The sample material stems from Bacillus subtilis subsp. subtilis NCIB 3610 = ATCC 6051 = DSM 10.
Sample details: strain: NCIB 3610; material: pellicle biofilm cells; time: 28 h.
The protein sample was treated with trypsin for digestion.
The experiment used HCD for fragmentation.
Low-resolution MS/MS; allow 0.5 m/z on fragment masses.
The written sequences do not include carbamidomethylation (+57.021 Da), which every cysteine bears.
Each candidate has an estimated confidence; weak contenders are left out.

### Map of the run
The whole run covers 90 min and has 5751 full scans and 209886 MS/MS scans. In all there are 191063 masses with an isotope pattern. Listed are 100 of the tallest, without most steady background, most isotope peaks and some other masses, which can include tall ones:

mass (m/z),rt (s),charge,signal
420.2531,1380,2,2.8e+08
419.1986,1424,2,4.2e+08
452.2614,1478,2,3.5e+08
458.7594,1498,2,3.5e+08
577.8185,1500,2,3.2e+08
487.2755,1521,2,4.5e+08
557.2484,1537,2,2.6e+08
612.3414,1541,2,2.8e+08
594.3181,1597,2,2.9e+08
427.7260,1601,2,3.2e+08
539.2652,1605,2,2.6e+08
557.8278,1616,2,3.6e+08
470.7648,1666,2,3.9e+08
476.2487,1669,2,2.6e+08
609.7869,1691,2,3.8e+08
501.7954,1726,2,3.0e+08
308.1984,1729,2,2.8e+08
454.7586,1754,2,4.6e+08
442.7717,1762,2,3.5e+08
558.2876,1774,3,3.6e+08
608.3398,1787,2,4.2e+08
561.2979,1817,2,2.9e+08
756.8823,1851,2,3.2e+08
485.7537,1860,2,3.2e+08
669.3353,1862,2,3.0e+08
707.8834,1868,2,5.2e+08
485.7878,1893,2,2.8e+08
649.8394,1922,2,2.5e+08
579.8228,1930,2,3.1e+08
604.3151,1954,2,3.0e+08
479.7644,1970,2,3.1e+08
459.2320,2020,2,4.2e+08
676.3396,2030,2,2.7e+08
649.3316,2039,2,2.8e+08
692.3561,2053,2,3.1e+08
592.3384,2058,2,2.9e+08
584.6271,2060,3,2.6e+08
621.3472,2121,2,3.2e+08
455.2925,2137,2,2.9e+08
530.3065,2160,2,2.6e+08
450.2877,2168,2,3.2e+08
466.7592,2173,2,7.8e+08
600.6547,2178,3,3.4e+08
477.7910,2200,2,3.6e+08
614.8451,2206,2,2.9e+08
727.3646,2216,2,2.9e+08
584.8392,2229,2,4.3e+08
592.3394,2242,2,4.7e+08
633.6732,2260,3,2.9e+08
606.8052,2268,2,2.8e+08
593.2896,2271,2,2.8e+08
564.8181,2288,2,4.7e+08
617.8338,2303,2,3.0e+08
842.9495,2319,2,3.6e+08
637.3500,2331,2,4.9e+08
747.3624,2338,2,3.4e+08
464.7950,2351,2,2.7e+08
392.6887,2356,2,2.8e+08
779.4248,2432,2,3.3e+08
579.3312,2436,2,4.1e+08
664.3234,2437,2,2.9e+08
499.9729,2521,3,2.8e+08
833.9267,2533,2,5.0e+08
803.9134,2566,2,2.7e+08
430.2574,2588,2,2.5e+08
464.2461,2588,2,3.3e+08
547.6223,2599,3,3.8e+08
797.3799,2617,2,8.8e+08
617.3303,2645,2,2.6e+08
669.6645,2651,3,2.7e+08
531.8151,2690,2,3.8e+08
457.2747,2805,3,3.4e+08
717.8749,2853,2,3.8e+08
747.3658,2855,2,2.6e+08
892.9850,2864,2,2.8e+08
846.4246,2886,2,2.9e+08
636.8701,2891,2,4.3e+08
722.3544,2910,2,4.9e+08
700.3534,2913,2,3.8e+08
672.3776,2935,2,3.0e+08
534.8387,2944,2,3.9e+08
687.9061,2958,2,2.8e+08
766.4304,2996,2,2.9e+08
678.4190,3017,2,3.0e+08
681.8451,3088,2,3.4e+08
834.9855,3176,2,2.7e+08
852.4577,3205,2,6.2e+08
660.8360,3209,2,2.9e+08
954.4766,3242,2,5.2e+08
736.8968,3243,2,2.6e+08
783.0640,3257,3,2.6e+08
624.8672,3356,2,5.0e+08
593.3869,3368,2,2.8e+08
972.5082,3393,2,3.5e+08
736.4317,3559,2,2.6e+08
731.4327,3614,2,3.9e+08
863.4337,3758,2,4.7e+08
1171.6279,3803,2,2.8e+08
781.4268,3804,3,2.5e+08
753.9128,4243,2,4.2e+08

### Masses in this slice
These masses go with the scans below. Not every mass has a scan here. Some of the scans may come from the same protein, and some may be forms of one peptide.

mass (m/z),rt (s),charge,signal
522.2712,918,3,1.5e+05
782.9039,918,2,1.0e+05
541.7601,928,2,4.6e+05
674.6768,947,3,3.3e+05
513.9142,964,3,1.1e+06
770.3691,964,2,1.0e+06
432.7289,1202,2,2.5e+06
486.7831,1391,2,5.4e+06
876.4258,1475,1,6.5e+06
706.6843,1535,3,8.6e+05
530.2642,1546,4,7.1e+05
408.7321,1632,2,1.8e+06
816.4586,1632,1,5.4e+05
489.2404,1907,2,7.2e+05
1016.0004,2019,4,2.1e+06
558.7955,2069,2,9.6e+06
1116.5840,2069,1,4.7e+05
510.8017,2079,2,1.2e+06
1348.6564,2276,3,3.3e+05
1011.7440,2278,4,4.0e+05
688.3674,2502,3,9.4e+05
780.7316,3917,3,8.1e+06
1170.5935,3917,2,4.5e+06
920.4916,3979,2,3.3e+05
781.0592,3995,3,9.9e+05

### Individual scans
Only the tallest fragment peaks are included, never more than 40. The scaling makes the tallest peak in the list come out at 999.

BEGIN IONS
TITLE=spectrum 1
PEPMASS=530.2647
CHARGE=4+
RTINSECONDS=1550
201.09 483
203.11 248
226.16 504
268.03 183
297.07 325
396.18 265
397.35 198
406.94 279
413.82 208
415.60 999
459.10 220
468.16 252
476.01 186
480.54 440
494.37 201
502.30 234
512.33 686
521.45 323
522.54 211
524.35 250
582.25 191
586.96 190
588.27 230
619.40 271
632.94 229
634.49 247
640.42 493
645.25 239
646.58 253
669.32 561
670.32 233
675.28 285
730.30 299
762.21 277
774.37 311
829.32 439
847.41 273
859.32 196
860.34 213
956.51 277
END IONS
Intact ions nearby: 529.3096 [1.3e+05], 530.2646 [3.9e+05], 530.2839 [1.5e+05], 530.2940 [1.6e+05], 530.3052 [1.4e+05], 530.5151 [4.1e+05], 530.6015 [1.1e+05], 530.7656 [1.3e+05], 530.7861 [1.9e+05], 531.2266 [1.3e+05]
Putative peptide: AEPQAVEETVEHEPPKAEK (good, 90%)
Marked peaks: {"y_6": 669.32, "y_17^3": 640.42, "b_2": 201.09, "y_13^2": 762.21, "y_15^2": 847.41, "y_6 iso1": 670.32, "y_11^2": 632.94, "y_10^2": 582.25}

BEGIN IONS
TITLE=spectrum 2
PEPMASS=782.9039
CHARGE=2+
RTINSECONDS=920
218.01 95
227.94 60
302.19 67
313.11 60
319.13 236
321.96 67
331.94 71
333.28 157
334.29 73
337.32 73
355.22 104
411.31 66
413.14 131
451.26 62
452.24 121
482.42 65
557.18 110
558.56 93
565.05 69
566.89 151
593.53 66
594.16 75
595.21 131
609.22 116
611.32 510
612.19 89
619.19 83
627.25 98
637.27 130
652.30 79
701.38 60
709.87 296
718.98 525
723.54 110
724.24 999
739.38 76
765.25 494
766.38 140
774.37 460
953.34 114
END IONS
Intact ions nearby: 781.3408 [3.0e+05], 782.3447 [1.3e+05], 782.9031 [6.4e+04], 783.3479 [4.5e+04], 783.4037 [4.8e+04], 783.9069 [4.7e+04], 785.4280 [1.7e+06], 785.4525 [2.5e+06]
Putative peptide: KPEKEPEAVHSADK (firm, 98%)
Marked peaks: {"y_13^2": 718.98, "b_13^2 or y_13-H2O^2": 709.87, "y_3": 333.28, "b_5-NH3": 595.21, "y_9": 953.34, "y_5": 557.18, "b_3": 355.22, "b_12^2": 652.30, "b_5-H2O": 594.16, "b_3-H2O": 337.32}

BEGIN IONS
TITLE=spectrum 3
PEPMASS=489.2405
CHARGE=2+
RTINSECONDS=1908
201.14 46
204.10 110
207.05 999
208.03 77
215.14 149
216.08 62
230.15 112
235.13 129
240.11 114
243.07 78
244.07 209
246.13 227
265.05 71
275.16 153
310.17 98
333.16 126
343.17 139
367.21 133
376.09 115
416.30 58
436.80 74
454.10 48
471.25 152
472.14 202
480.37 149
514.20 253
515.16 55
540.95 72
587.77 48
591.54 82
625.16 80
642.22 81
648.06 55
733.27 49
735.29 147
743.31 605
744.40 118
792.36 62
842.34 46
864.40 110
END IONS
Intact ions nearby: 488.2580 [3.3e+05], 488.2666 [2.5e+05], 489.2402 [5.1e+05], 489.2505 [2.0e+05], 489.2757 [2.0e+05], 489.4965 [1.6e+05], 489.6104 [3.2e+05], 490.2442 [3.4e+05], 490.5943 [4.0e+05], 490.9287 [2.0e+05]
Putative peptide: SFTQFGYK (firm, 99%)
Marked peaks: {"a_2": 207.05, "y_6": 743.31, "y_4": 514.20, "parent-H2O^2": 480.37, "y_3": 367.21, "b_2": 235.13, "y_6 iso1": 744.40, "y_2": 310.17, "y_5": 642.22, "y_7-H2O^2": 436.80, "y_4 iso1": 515.16}

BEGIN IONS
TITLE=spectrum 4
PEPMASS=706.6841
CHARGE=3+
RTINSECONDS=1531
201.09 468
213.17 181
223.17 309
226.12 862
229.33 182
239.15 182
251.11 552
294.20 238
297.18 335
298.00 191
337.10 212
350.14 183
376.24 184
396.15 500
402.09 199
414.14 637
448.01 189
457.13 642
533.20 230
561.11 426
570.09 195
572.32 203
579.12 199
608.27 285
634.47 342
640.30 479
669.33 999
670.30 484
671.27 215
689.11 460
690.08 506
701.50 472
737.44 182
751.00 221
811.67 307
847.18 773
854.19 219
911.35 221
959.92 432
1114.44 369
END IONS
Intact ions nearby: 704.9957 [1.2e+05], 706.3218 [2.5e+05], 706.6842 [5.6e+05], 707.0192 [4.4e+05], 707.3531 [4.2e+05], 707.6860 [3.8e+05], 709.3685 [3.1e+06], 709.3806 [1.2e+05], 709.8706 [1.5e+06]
Same neutral mass as scan 1, at another charge and at about the same time. Shared peaks include scan 1's b_2, y_6, y_15^2 and y_17^3.
Putative peptide: AEPQAVEETVEHEPPKAEK (good, 90%)
Marked peaks: {"y_6": 669.33, "y_15^2": 847.18, "y_6 iso1": 670.30, "y_17^3": 640.30, "b_2": 201.09, "y_17^2": 959.92, "y_14^2": 811.67, "y_9^2": 533.20, "y_16^2": 911.35, "b_8": 854.19, "y_5": 572.32}

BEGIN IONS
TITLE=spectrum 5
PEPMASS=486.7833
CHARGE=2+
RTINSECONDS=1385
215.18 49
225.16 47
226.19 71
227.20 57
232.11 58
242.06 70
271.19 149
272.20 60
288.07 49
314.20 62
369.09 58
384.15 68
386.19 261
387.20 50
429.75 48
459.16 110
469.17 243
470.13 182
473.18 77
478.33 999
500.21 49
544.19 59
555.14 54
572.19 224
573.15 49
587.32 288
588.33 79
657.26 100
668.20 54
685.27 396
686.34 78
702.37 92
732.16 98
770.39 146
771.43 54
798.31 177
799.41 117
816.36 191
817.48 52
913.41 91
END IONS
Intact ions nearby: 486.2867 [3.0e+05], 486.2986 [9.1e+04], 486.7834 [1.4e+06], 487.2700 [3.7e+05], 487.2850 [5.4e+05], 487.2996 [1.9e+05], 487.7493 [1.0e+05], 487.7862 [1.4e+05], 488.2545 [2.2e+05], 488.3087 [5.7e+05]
Putative peptide: RNDSVLLR (firm, 99%)
Marked peaks: {"b_6": 685.27, "y_5": 587.32, "b_3": 386.19, "b_5": 572.19, "y_7": 816.36, "b_7": 798.31, "b_2 or y_2-NH3": 271.19, "a_7": 770.39, "a_6": 657.26, "y_6": 702.37, "y_5 iso1": 588.33, "b_6 iso1": 686.34, "b_4": 473.18, "y_3-NH3": 384.15, "a_5": 544.19, "b_3-NH3": 369.09, "b_6-NH3": 668.20, "b_5-NH3": 555.14, "y_7 iso1": 817.48, "b_3 iso1": 387.20, "y_2": 288.07, "b_5 iso1": 573.15, "y_4": 500.21}

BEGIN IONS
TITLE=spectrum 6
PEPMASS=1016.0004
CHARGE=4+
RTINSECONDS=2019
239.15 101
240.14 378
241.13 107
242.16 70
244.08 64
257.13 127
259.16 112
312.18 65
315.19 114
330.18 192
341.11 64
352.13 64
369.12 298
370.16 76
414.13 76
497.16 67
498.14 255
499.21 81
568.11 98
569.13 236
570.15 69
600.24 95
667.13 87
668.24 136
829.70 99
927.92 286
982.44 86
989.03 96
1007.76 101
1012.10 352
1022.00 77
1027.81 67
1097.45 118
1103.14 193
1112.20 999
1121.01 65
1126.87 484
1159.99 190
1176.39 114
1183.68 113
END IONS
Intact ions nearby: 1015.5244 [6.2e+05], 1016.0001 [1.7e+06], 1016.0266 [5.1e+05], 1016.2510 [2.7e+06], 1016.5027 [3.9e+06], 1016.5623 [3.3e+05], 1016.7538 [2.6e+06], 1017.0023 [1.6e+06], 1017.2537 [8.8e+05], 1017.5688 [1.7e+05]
Putative peptide: QQEEAVAQDVLQEDQKPAAEPVSQQTQEAREPENIK (tentative, 60%)
Marked peaks: {"b_2-NH3": 240.14, "b_3-NH3": 369.12, "b_4-NH3": 498.14, "b_5-NH3": 569.13, "b_6-NH3": 668.24, "b_2": 257.13, "b_2-H2O": 239.15, "y_14^2": 829.70, "b_5-H2O": 568.11, "y_5": 600.24, "b_9-NH3": 982.44, "b_4-NH3 iso1": 499.21, "b_3-NH3 iso1": 370.16, "b_5-NH3 iso1": 570.15, "b_4-H2O": 497.16, "y_18^2": 1027.81}

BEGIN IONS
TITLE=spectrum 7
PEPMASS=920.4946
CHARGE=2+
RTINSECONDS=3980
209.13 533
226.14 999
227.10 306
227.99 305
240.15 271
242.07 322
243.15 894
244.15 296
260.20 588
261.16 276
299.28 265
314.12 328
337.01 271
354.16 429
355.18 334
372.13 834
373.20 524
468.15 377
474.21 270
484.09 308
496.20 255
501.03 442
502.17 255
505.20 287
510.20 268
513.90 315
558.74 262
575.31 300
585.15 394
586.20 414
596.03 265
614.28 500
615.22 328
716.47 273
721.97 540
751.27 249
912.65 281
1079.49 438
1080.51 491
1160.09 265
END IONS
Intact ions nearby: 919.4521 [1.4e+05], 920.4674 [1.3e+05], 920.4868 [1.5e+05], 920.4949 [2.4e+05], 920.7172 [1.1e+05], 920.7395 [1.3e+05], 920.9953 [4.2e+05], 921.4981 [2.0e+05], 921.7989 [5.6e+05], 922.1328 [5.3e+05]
Putative peptide: NKEELFDEIFTTLLK (firm, 99%)
Marked peaks: {"b_2-NH3": 226.14, "b_2": 243.15, "b_3": 372.13, "y_2": 260.20, "b_5": 614.28, "b_4": 501.03, "y_9": 1079.49, "b_3-H2O": 354.16, "y_2-H2O": 242.07, "b_4-NH3": 484.09, "y_5": 575.31, "y_4": 474.21}

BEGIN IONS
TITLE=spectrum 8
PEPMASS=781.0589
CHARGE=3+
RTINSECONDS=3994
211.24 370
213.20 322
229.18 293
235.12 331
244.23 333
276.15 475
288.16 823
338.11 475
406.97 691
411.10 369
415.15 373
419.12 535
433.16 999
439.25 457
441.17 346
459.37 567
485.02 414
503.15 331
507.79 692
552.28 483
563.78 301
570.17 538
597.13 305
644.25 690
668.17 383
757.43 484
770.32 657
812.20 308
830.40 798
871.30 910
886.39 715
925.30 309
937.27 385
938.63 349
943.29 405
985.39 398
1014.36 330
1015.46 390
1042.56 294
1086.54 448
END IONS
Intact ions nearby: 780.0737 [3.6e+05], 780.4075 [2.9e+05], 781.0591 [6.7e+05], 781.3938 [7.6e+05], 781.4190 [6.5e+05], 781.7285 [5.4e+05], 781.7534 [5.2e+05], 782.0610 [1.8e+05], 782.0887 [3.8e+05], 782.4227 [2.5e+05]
Putative peptide: TTGN[+0.9840]GAPTELAIDDITSLHPLGF (fair, 80%)
Marked peaks: {"y_4": 433.16, "y_8 or y_16^2": 871.30, "b_18^2": 886.39, "b_11^2": 507.79, "y_7": 770.32, "y_5": 570.17, "b_10": 943.29, "y_4-H2O": 415.15, "b_6": 503.15, "b_11": 1014.36, "b_10-H2O": 925.30}

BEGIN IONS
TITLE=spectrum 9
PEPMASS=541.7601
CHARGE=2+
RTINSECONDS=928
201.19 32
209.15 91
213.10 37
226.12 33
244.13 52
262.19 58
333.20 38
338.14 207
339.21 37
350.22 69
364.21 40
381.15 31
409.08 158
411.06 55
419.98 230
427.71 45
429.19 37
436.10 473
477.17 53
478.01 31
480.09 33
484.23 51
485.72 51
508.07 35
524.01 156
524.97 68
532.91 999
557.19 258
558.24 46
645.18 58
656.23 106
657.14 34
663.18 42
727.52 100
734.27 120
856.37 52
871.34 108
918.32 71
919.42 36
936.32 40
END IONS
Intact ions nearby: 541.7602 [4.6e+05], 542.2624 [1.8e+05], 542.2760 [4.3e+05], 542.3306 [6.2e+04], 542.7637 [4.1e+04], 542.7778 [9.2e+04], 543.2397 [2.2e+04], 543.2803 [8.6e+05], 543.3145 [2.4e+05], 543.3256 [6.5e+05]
Putative peptide: EPEAVHSADK (firm, 99%)
Marked peaks: {"parent-H2O^2": 532.91, "y_5": 557.19, "y_4": 419.98, "b_3-H2O": 338.14, "b_4-H2O": 409.08, "y_6": 656.23, "y_7": 727.52, "b_2-H2O": 209.15, "b_9-H2O": 918.32, "y_2": 262.19, "b_6-H2O": 645.18, "y_9^2": 477.17, "y_8": 856.37, "y_2-H2O": 244.13, "y_5 iso1": 558.24, "b_6": 663.18, "y_7^2": 364.21, "y_3": 333.20, "b_9-H2O iso1": 919.42, "b_5-H2O": 508.07, "y_6 iso1": 657.14}

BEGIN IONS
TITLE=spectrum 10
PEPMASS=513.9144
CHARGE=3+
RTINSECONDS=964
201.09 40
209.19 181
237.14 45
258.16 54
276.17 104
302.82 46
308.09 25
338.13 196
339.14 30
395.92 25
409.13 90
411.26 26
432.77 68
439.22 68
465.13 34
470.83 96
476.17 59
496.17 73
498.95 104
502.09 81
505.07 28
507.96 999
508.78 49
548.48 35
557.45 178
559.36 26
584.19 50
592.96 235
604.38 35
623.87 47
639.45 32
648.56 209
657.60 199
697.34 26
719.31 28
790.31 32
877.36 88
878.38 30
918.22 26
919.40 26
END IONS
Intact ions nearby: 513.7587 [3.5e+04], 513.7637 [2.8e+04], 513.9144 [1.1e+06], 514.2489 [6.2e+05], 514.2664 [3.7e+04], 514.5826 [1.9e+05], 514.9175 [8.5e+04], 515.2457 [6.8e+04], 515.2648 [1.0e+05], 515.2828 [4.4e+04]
Compared with scan 9, this peptide measures about 457.22 Da heavier. Moved by the same mass, divided by the ion's charge: that scan's y_2 to 719.31 (y_6 here), y_3 to 790.31 (y_7 here), y_4 to 877.36 (y_8 here), y_7^2 to 592.96 (y_11^2 here).
Putative peptide: EPEAVHSADKAEEK (firm, 99%)
Marked peaks: {"y_11^2": 592.96, "y_12-H2O^2": 648.56, "y_12^2": 657.60, "b_3-H2O": 338.13, "b_2-H2O": 209.19, "y_10^2": 557.45, "y_9-H2O^2": 498.95, "y_2": 276.17, "y_13^3": 470.83, "b_4-H2O": 409.13, "y_8": 877.36, "y_8^2": 439.22, "y_4": 476.17, "y_5^2": 302.82, "y_5": 604.38, "y_7": 790.31, "y_8 iso1": 878.38, "y_6": 719.31, "b_8^2": 411.26}

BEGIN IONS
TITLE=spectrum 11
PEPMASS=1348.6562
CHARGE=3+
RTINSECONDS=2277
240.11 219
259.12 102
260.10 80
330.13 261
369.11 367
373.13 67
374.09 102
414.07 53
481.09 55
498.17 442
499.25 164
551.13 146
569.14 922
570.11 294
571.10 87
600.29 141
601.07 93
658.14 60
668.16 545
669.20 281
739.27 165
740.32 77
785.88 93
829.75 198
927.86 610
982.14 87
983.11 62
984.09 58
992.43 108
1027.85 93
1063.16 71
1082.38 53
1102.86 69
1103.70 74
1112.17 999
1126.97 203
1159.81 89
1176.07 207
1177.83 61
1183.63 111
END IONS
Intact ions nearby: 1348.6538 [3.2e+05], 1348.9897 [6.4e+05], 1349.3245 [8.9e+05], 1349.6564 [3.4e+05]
Putative peptide: [-17.0265]-QQEEAVAQDVLQEDQKPAAEPVSQQTQEAREPENIK (firm, 99%)
Marked peaks: {"b_5": 569.14, "y_16^2": 927.86, "b_6": 668.16, "b_4": 498.17, "b_3": 369.11, "b_5 iso1": 570.11, "b_6 iso1": 669.20, "b_2": 240.11, "y_21^2": 1176.07, "b_7": 739.27, "b_4 iso1": 499.25, "b_5-H2O": 551.13, "y_5": 600.29, "y_17^2": 992.43, "y_3": 374.09, "y_13^2": 785.88, "y_18^2": 1027.85, "b_7 iso1": 740.32, "y_19^2": 1063.16, "b_4-NH3": 481.09}

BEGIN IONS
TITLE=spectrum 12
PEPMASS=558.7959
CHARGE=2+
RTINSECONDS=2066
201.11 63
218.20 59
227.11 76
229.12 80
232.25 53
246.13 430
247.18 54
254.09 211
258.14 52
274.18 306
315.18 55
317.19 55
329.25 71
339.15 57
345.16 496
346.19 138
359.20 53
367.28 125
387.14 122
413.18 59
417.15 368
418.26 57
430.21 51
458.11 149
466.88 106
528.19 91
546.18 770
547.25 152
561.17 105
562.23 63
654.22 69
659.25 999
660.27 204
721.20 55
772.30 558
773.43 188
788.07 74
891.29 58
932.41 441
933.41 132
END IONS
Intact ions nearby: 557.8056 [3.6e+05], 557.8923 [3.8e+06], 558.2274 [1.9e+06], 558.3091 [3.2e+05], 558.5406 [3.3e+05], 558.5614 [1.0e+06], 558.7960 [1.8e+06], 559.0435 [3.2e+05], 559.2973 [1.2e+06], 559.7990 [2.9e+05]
Putative peptide: ALCLIEANGR (firm, 99%)
Marked peaks: {"y_6": 659.25, "y_5": 546.18, "y_7": 772.30, "b_3": 345.16, "y_8": 932.41, "y_4": 417.15, "y_6 iso1": 660.27, "y_7 iso1": 773.43, "y_5 iso1": 547.25, "b_4": 458.11, "y_8 iso1": 933.41, "y_7^2": 387.14, "y_8^2": 466.88, "y_5-H2O": 528.19, "y_4 iso1": 418.26, "a_3": 317.19, "y_2": 232.25, "a_4": 430.21}

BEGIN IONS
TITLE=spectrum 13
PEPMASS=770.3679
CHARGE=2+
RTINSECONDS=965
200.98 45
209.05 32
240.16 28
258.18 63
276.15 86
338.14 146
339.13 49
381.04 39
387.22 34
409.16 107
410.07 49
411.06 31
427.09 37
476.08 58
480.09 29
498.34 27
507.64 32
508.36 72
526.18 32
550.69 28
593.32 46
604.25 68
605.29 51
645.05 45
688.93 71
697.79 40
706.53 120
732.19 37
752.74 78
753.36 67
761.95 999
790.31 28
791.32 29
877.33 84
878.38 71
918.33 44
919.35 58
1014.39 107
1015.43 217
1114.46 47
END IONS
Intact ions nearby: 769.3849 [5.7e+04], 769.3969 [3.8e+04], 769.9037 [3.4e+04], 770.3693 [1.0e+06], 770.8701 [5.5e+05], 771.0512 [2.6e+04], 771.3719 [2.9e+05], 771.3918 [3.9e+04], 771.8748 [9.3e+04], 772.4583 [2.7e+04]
Same neutral mass as scan 10, at another charge and at about the same time. Recurring here: that scan's y_2, y_4, y_5, y_7 and y_8.
Putative peptide: EPEAVHSADKAEEK (firm, 99%)
Marked peaks: {"b_3-H2O": 338.14, "y_9": 1014.39, "b_4-H2O": 409.16, "y_2": 276.15, "y_8": 877.33, "y_5": 604.25, "y_4": 476.08, "b_9-H2O": 918.33, "b_4": 427.09, "b_7-H2O": 732.19, "b_2-H2O": 209.05, "y_9^2": 507.64, "b_5": 526.18, "y_7": 790.31}

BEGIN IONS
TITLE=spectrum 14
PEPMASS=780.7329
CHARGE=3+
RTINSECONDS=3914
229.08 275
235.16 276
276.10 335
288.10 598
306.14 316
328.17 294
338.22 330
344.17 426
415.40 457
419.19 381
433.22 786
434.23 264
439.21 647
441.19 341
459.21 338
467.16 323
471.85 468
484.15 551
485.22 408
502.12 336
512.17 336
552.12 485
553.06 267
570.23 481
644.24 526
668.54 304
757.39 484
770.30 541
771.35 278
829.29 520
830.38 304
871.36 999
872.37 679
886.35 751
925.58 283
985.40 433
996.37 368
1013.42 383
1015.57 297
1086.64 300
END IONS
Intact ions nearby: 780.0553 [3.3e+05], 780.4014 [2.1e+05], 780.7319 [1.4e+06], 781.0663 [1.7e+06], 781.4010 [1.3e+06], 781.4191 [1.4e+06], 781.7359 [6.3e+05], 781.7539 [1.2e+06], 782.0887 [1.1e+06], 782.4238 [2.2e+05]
Putative peptide: TTGNGAPTELAIDDITSLHPLGF (good, 90%)
Marked peaks: {"y_8": 871.36, "y_4": 433.22, "b_18^2": 886.35, "y_8 iso1": 872.37, "b_6-H2O": 484.15, "y_7": 770.30, "b_9 or b_17^2": 829.29, "y_5": 570.23, "b_11": 1013.42, "b_6": 502.12, "y_7 iso1": 771.35, "y_4 iso1": 434.23}

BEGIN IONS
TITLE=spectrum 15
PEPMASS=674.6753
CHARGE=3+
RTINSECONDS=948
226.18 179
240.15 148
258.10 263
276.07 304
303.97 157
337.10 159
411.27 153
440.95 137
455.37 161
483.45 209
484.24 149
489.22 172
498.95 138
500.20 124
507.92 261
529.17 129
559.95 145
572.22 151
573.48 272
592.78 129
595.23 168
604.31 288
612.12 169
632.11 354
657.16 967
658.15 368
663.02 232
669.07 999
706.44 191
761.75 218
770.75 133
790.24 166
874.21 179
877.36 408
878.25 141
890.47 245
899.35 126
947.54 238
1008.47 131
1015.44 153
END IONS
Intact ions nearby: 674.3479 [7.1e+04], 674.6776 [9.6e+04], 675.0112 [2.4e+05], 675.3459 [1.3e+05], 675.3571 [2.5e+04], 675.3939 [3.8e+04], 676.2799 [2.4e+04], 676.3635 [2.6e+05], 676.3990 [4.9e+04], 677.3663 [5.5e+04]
Against scan 10, this peptide measures about 482.28 Da heavier. Recurring here: that scan's y_2, y_5, y_7, y_8, y_11^2 and y_12^2.
Putative peptide: KPEKEPEAVHSADKAEEK (firm, 99%)
Marked peaks: {"parent-H2O^3": 669.07, "y_12^2": 657.16, "y_8": 877.36, "y_17^3": 632.11, "y_2": 276.07, "y_5": 604.31, "b_10^2": 573.48, "y_2-H2O": 258.10, "y_9^2": 507.92, "y_17^2": 947.54, "b_2": 226.18, "b_16^2": 874.21, "b_5": 612.12, "b_5-NH3": 595.23, "y_7": 790.24, "b_3-H2O or b_9^3": 337.10, "y_8 iso1": 878.25, "y_14^2": 770.75, "b_9": 1008.47, "y_11^2": 592.78, "y_16^2": 899.35}

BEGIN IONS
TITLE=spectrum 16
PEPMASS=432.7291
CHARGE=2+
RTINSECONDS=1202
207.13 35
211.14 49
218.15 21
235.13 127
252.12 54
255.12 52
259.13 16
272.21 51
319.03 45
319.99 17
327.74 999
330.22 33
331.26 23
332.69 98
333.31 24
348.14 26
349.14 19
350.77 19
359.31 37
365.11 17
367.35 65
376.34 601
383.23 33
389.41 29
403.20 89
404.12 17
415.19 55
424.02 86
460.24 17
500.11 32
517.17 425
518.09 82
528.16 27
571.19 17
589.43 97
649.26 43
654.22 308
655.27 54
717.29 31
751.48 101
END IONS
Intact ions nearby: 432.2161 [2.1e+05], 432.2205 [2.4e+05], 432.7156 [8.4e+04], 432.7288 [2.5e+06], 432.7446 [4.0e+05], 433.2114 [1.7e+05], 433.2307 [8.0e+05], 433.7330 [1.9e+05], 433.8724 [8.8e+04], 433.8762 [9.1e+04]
Putative peptide: LPHNMPR (firm, 99%)
Marked peaks: {"y_5^2": 327.74, "y_6^2": 376.34, "y_4": 517.17, "y_5": 654.22, "y_6": 751.48, "y_3": 403.20, "parent-H2O^2": 424.02, "y_4 iso1": 518.09, "y_5 iso1": 655.27, "y_2-NH3": 255.12, "y_2": 272.21, "b_2": 211.14, "b_3-H2O": 330.22, "b_3": 348.14, "y_3 iso1": 404.12}

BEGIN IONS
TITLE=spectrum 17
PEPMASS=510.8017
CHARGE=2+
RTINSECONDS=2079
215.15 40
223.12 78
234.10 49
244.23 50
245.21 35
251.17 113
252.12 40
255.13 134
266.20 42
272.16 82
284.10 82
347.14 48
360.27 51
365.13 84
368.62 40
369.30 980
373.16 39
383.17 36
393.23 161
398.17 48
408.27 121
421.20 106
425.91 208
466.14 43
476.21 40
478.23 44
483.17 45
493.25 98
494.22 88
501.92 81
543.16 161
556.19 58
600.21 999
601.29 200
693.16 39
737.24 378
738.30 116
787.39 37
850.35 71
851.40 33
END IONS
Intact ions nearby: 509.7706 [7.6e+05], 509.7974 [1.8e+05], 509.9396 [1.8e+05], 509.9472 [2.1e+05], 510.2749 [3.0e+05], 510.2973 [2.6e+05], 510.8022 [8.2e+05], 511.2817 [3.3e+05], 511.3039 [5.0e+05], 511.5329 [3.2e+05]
Putative peptide: no confident match

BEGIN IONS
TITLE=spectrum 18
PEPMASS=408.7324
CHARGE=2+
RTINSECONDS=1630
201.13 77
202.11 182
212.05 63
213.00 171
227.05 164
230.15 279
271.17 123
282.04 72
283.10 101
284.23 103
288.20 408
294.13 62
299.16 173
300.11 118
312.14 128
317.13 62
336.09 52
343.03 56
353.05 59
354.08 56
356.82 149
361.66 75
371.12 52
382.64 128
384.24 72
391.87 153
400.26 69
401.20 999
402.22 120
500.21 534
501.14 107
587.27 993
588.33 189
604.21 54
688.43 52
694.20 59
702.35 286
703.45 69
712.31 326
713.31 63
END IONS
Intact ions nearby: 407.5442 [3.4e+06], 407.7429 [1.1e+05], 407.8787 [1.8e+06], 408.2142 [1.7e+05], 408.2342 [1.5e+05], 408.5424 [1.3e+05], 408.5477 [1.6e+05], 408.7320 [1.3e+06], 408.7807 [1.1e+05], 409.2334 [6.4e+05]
Against scan 5, this peptide measures about 156.10 Da lighter. Shared peaks include that scan's y_2, y_4, y_5 and y_6. Moved by the same mass: scan 5's b_3 to 230.15 (b_2 here), b_4 to 317.13 (b_3 here).
Putative peptide: NDSVLLR (good, 95%)
Marked peaks: {"y_3": 401.20, "y_5": 587.27, "y_4": 500.21, "y_2": 288.20, "y_6": 702.35, "b_2": 230.15, "y_5 iso1": 588.33, "a_2": 202.11, "b_3-H2O": 299.16, "b_2-NH3": 213.00, "y_2-NH3": 271.17, "y_3 iso1": 402.22, "y_4 iso1": 501.14, "y_3-NH3": 384.24, "y_6 iso1": 703.45, "b_2-H2O": 212.05, "y_5^2": 294.13, "b_3": 317.13}

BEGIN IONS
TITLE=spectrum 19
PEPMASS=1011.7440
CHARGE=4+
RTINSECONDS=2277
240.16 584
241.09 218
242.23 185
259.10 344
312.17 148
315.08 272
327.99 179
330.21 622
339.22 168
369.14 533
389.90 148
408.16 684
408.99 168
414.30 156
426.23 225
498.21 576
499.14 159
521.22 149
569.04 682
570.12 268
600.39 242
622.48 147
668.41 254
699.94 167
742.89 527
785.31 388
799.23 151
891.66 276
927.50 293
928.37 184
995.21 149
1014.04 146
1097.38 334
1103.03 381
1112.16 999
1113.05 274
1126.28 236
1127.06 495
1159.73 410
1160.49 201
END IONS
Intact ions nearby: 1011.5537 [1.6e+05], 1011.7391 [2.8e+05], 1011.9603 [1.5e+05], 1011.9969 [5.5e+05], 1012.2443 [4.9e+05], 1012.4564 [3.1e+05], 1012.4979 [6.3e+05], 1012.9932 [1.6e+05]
Same neutral mass as scan 11, in a different charge state and at about the same time. The peaks in common include that scan's b_2, b_3, b_4, b_6, y_5 and y_16^2.
Putative peptide: [-17.0265]-QQEEAVAQDVLQEDQKPAAEPVSQQTQEAREPENIK (tentative, 60%)
Marked peaks: {"b_2": 240.16, "b_4": 498.21, "b_3": 369.14, "y_31^3": 1159.73, "y_16^2": 927.50, "b_6": 668.41, "y_5": 600.39, "y_30^3": 1126.28, "b_4 iso1": 499.14}

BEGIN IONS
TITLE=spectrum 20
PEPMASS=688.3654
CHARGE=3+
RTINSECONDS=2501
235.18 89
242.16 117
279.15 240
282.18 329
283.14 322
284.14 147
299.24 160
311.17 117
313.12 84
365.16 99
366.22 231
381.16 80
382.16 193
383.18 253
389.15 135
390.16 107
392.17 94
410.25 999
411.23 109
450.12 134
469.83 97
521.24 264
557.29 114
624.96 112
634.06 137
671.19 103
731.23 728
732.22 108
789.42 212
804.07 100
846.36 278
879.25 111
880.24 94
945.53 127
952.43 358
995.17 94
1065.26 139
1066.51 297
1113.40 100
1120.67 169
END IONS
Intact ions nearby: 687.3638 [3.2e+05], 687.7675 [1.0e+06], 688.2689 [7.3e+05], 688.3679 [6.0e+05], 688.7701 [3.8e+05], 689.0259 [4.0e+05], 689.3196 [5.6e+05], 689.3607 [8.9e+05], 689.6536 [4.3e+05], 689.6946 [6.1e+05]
Putative peptide: not identified

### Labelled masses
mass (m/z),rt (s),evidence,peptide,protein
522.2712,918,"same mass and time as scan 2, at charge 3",KPEKEPEAVHSADK,cotO
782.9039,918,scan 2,KPEKEPEAVHSADK,cotO
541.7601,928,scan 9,EPEAVHSADK,cotO
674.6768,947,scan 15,KPEKEPEAVHSADKAEEK,cotO
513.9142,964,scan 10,EPEAVHSADKAEEK,cotO
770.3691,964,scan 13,EPEAVHSADKAEEK,cotO
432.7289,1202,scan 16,LPHNMPR,cotO
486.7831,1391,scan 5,RNDSVLLR,cotO
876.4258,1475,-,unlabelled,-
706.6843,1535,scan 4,AEPQAVEETVEHEPPKAEK,cotO
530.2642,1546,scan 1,AEPQAVEETVEHEPPKAEK,cotO
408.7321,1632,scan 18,NDSVLLR,cotO
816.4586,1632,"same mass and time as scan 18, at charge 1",NDSVLLR,cotO
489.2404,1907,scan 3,SFTQFGYK,yhgD
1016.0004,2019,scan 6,QQEEAVAQDVLQEDQKPAAEPVSQQTQEAREPENIK (uncertain),"cotO, if the peptide is right"
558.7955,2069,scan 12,ALCLIEANGR,cotO
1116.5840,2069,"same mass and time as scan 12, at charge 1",ALCLIEANGR,cotO
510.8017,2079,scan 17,unlabelled,-
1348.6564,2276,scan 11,[-17.0265]-QQEEAVAQDVLQEDQKPAAEPVSQQTQEAREPENIK,cotO
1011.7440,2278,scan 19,[-17.0265]-QQEEAVAQDVLQEDQKPAAEPVSQQTQEAREPENIK (uncertain),"cotO, if the peptide is right"
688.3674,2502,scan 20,unlabelled,-
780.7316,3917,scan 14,TTGNGAPTELAIDDITSLHPLGF,cotO
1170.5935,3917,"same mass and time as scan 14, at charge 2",TTGNGAPTELAIDDITSLHPLGF,cotO
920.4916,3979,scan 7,NKEELFDEIFTTLLK,yhgD
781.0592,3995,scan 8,TTGN[+0.9840]GAPTELAIDDITSLHPLGF (uncertain),"cotO, if the peptide is right"

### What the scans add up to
- Scans 1, 2, 4, 5, 9, 10, 11, 12, 13, 14, 15, 16 and 18: 11 peptides of Spore coat protein O (cotO, O31622). These scans cover residues 58-93, 100-118, 128-145, 171-187 and 197-227 of its 227 residues. Scans 6, 8 and 19 may belong here too.
- Scans 3 and 7: 2 peptides of Uncharacterized HTH-type transcriptional regulator YhgD (yhgD, P32398). These scans cover residues 16-23 and 47-61 of its 191 residues.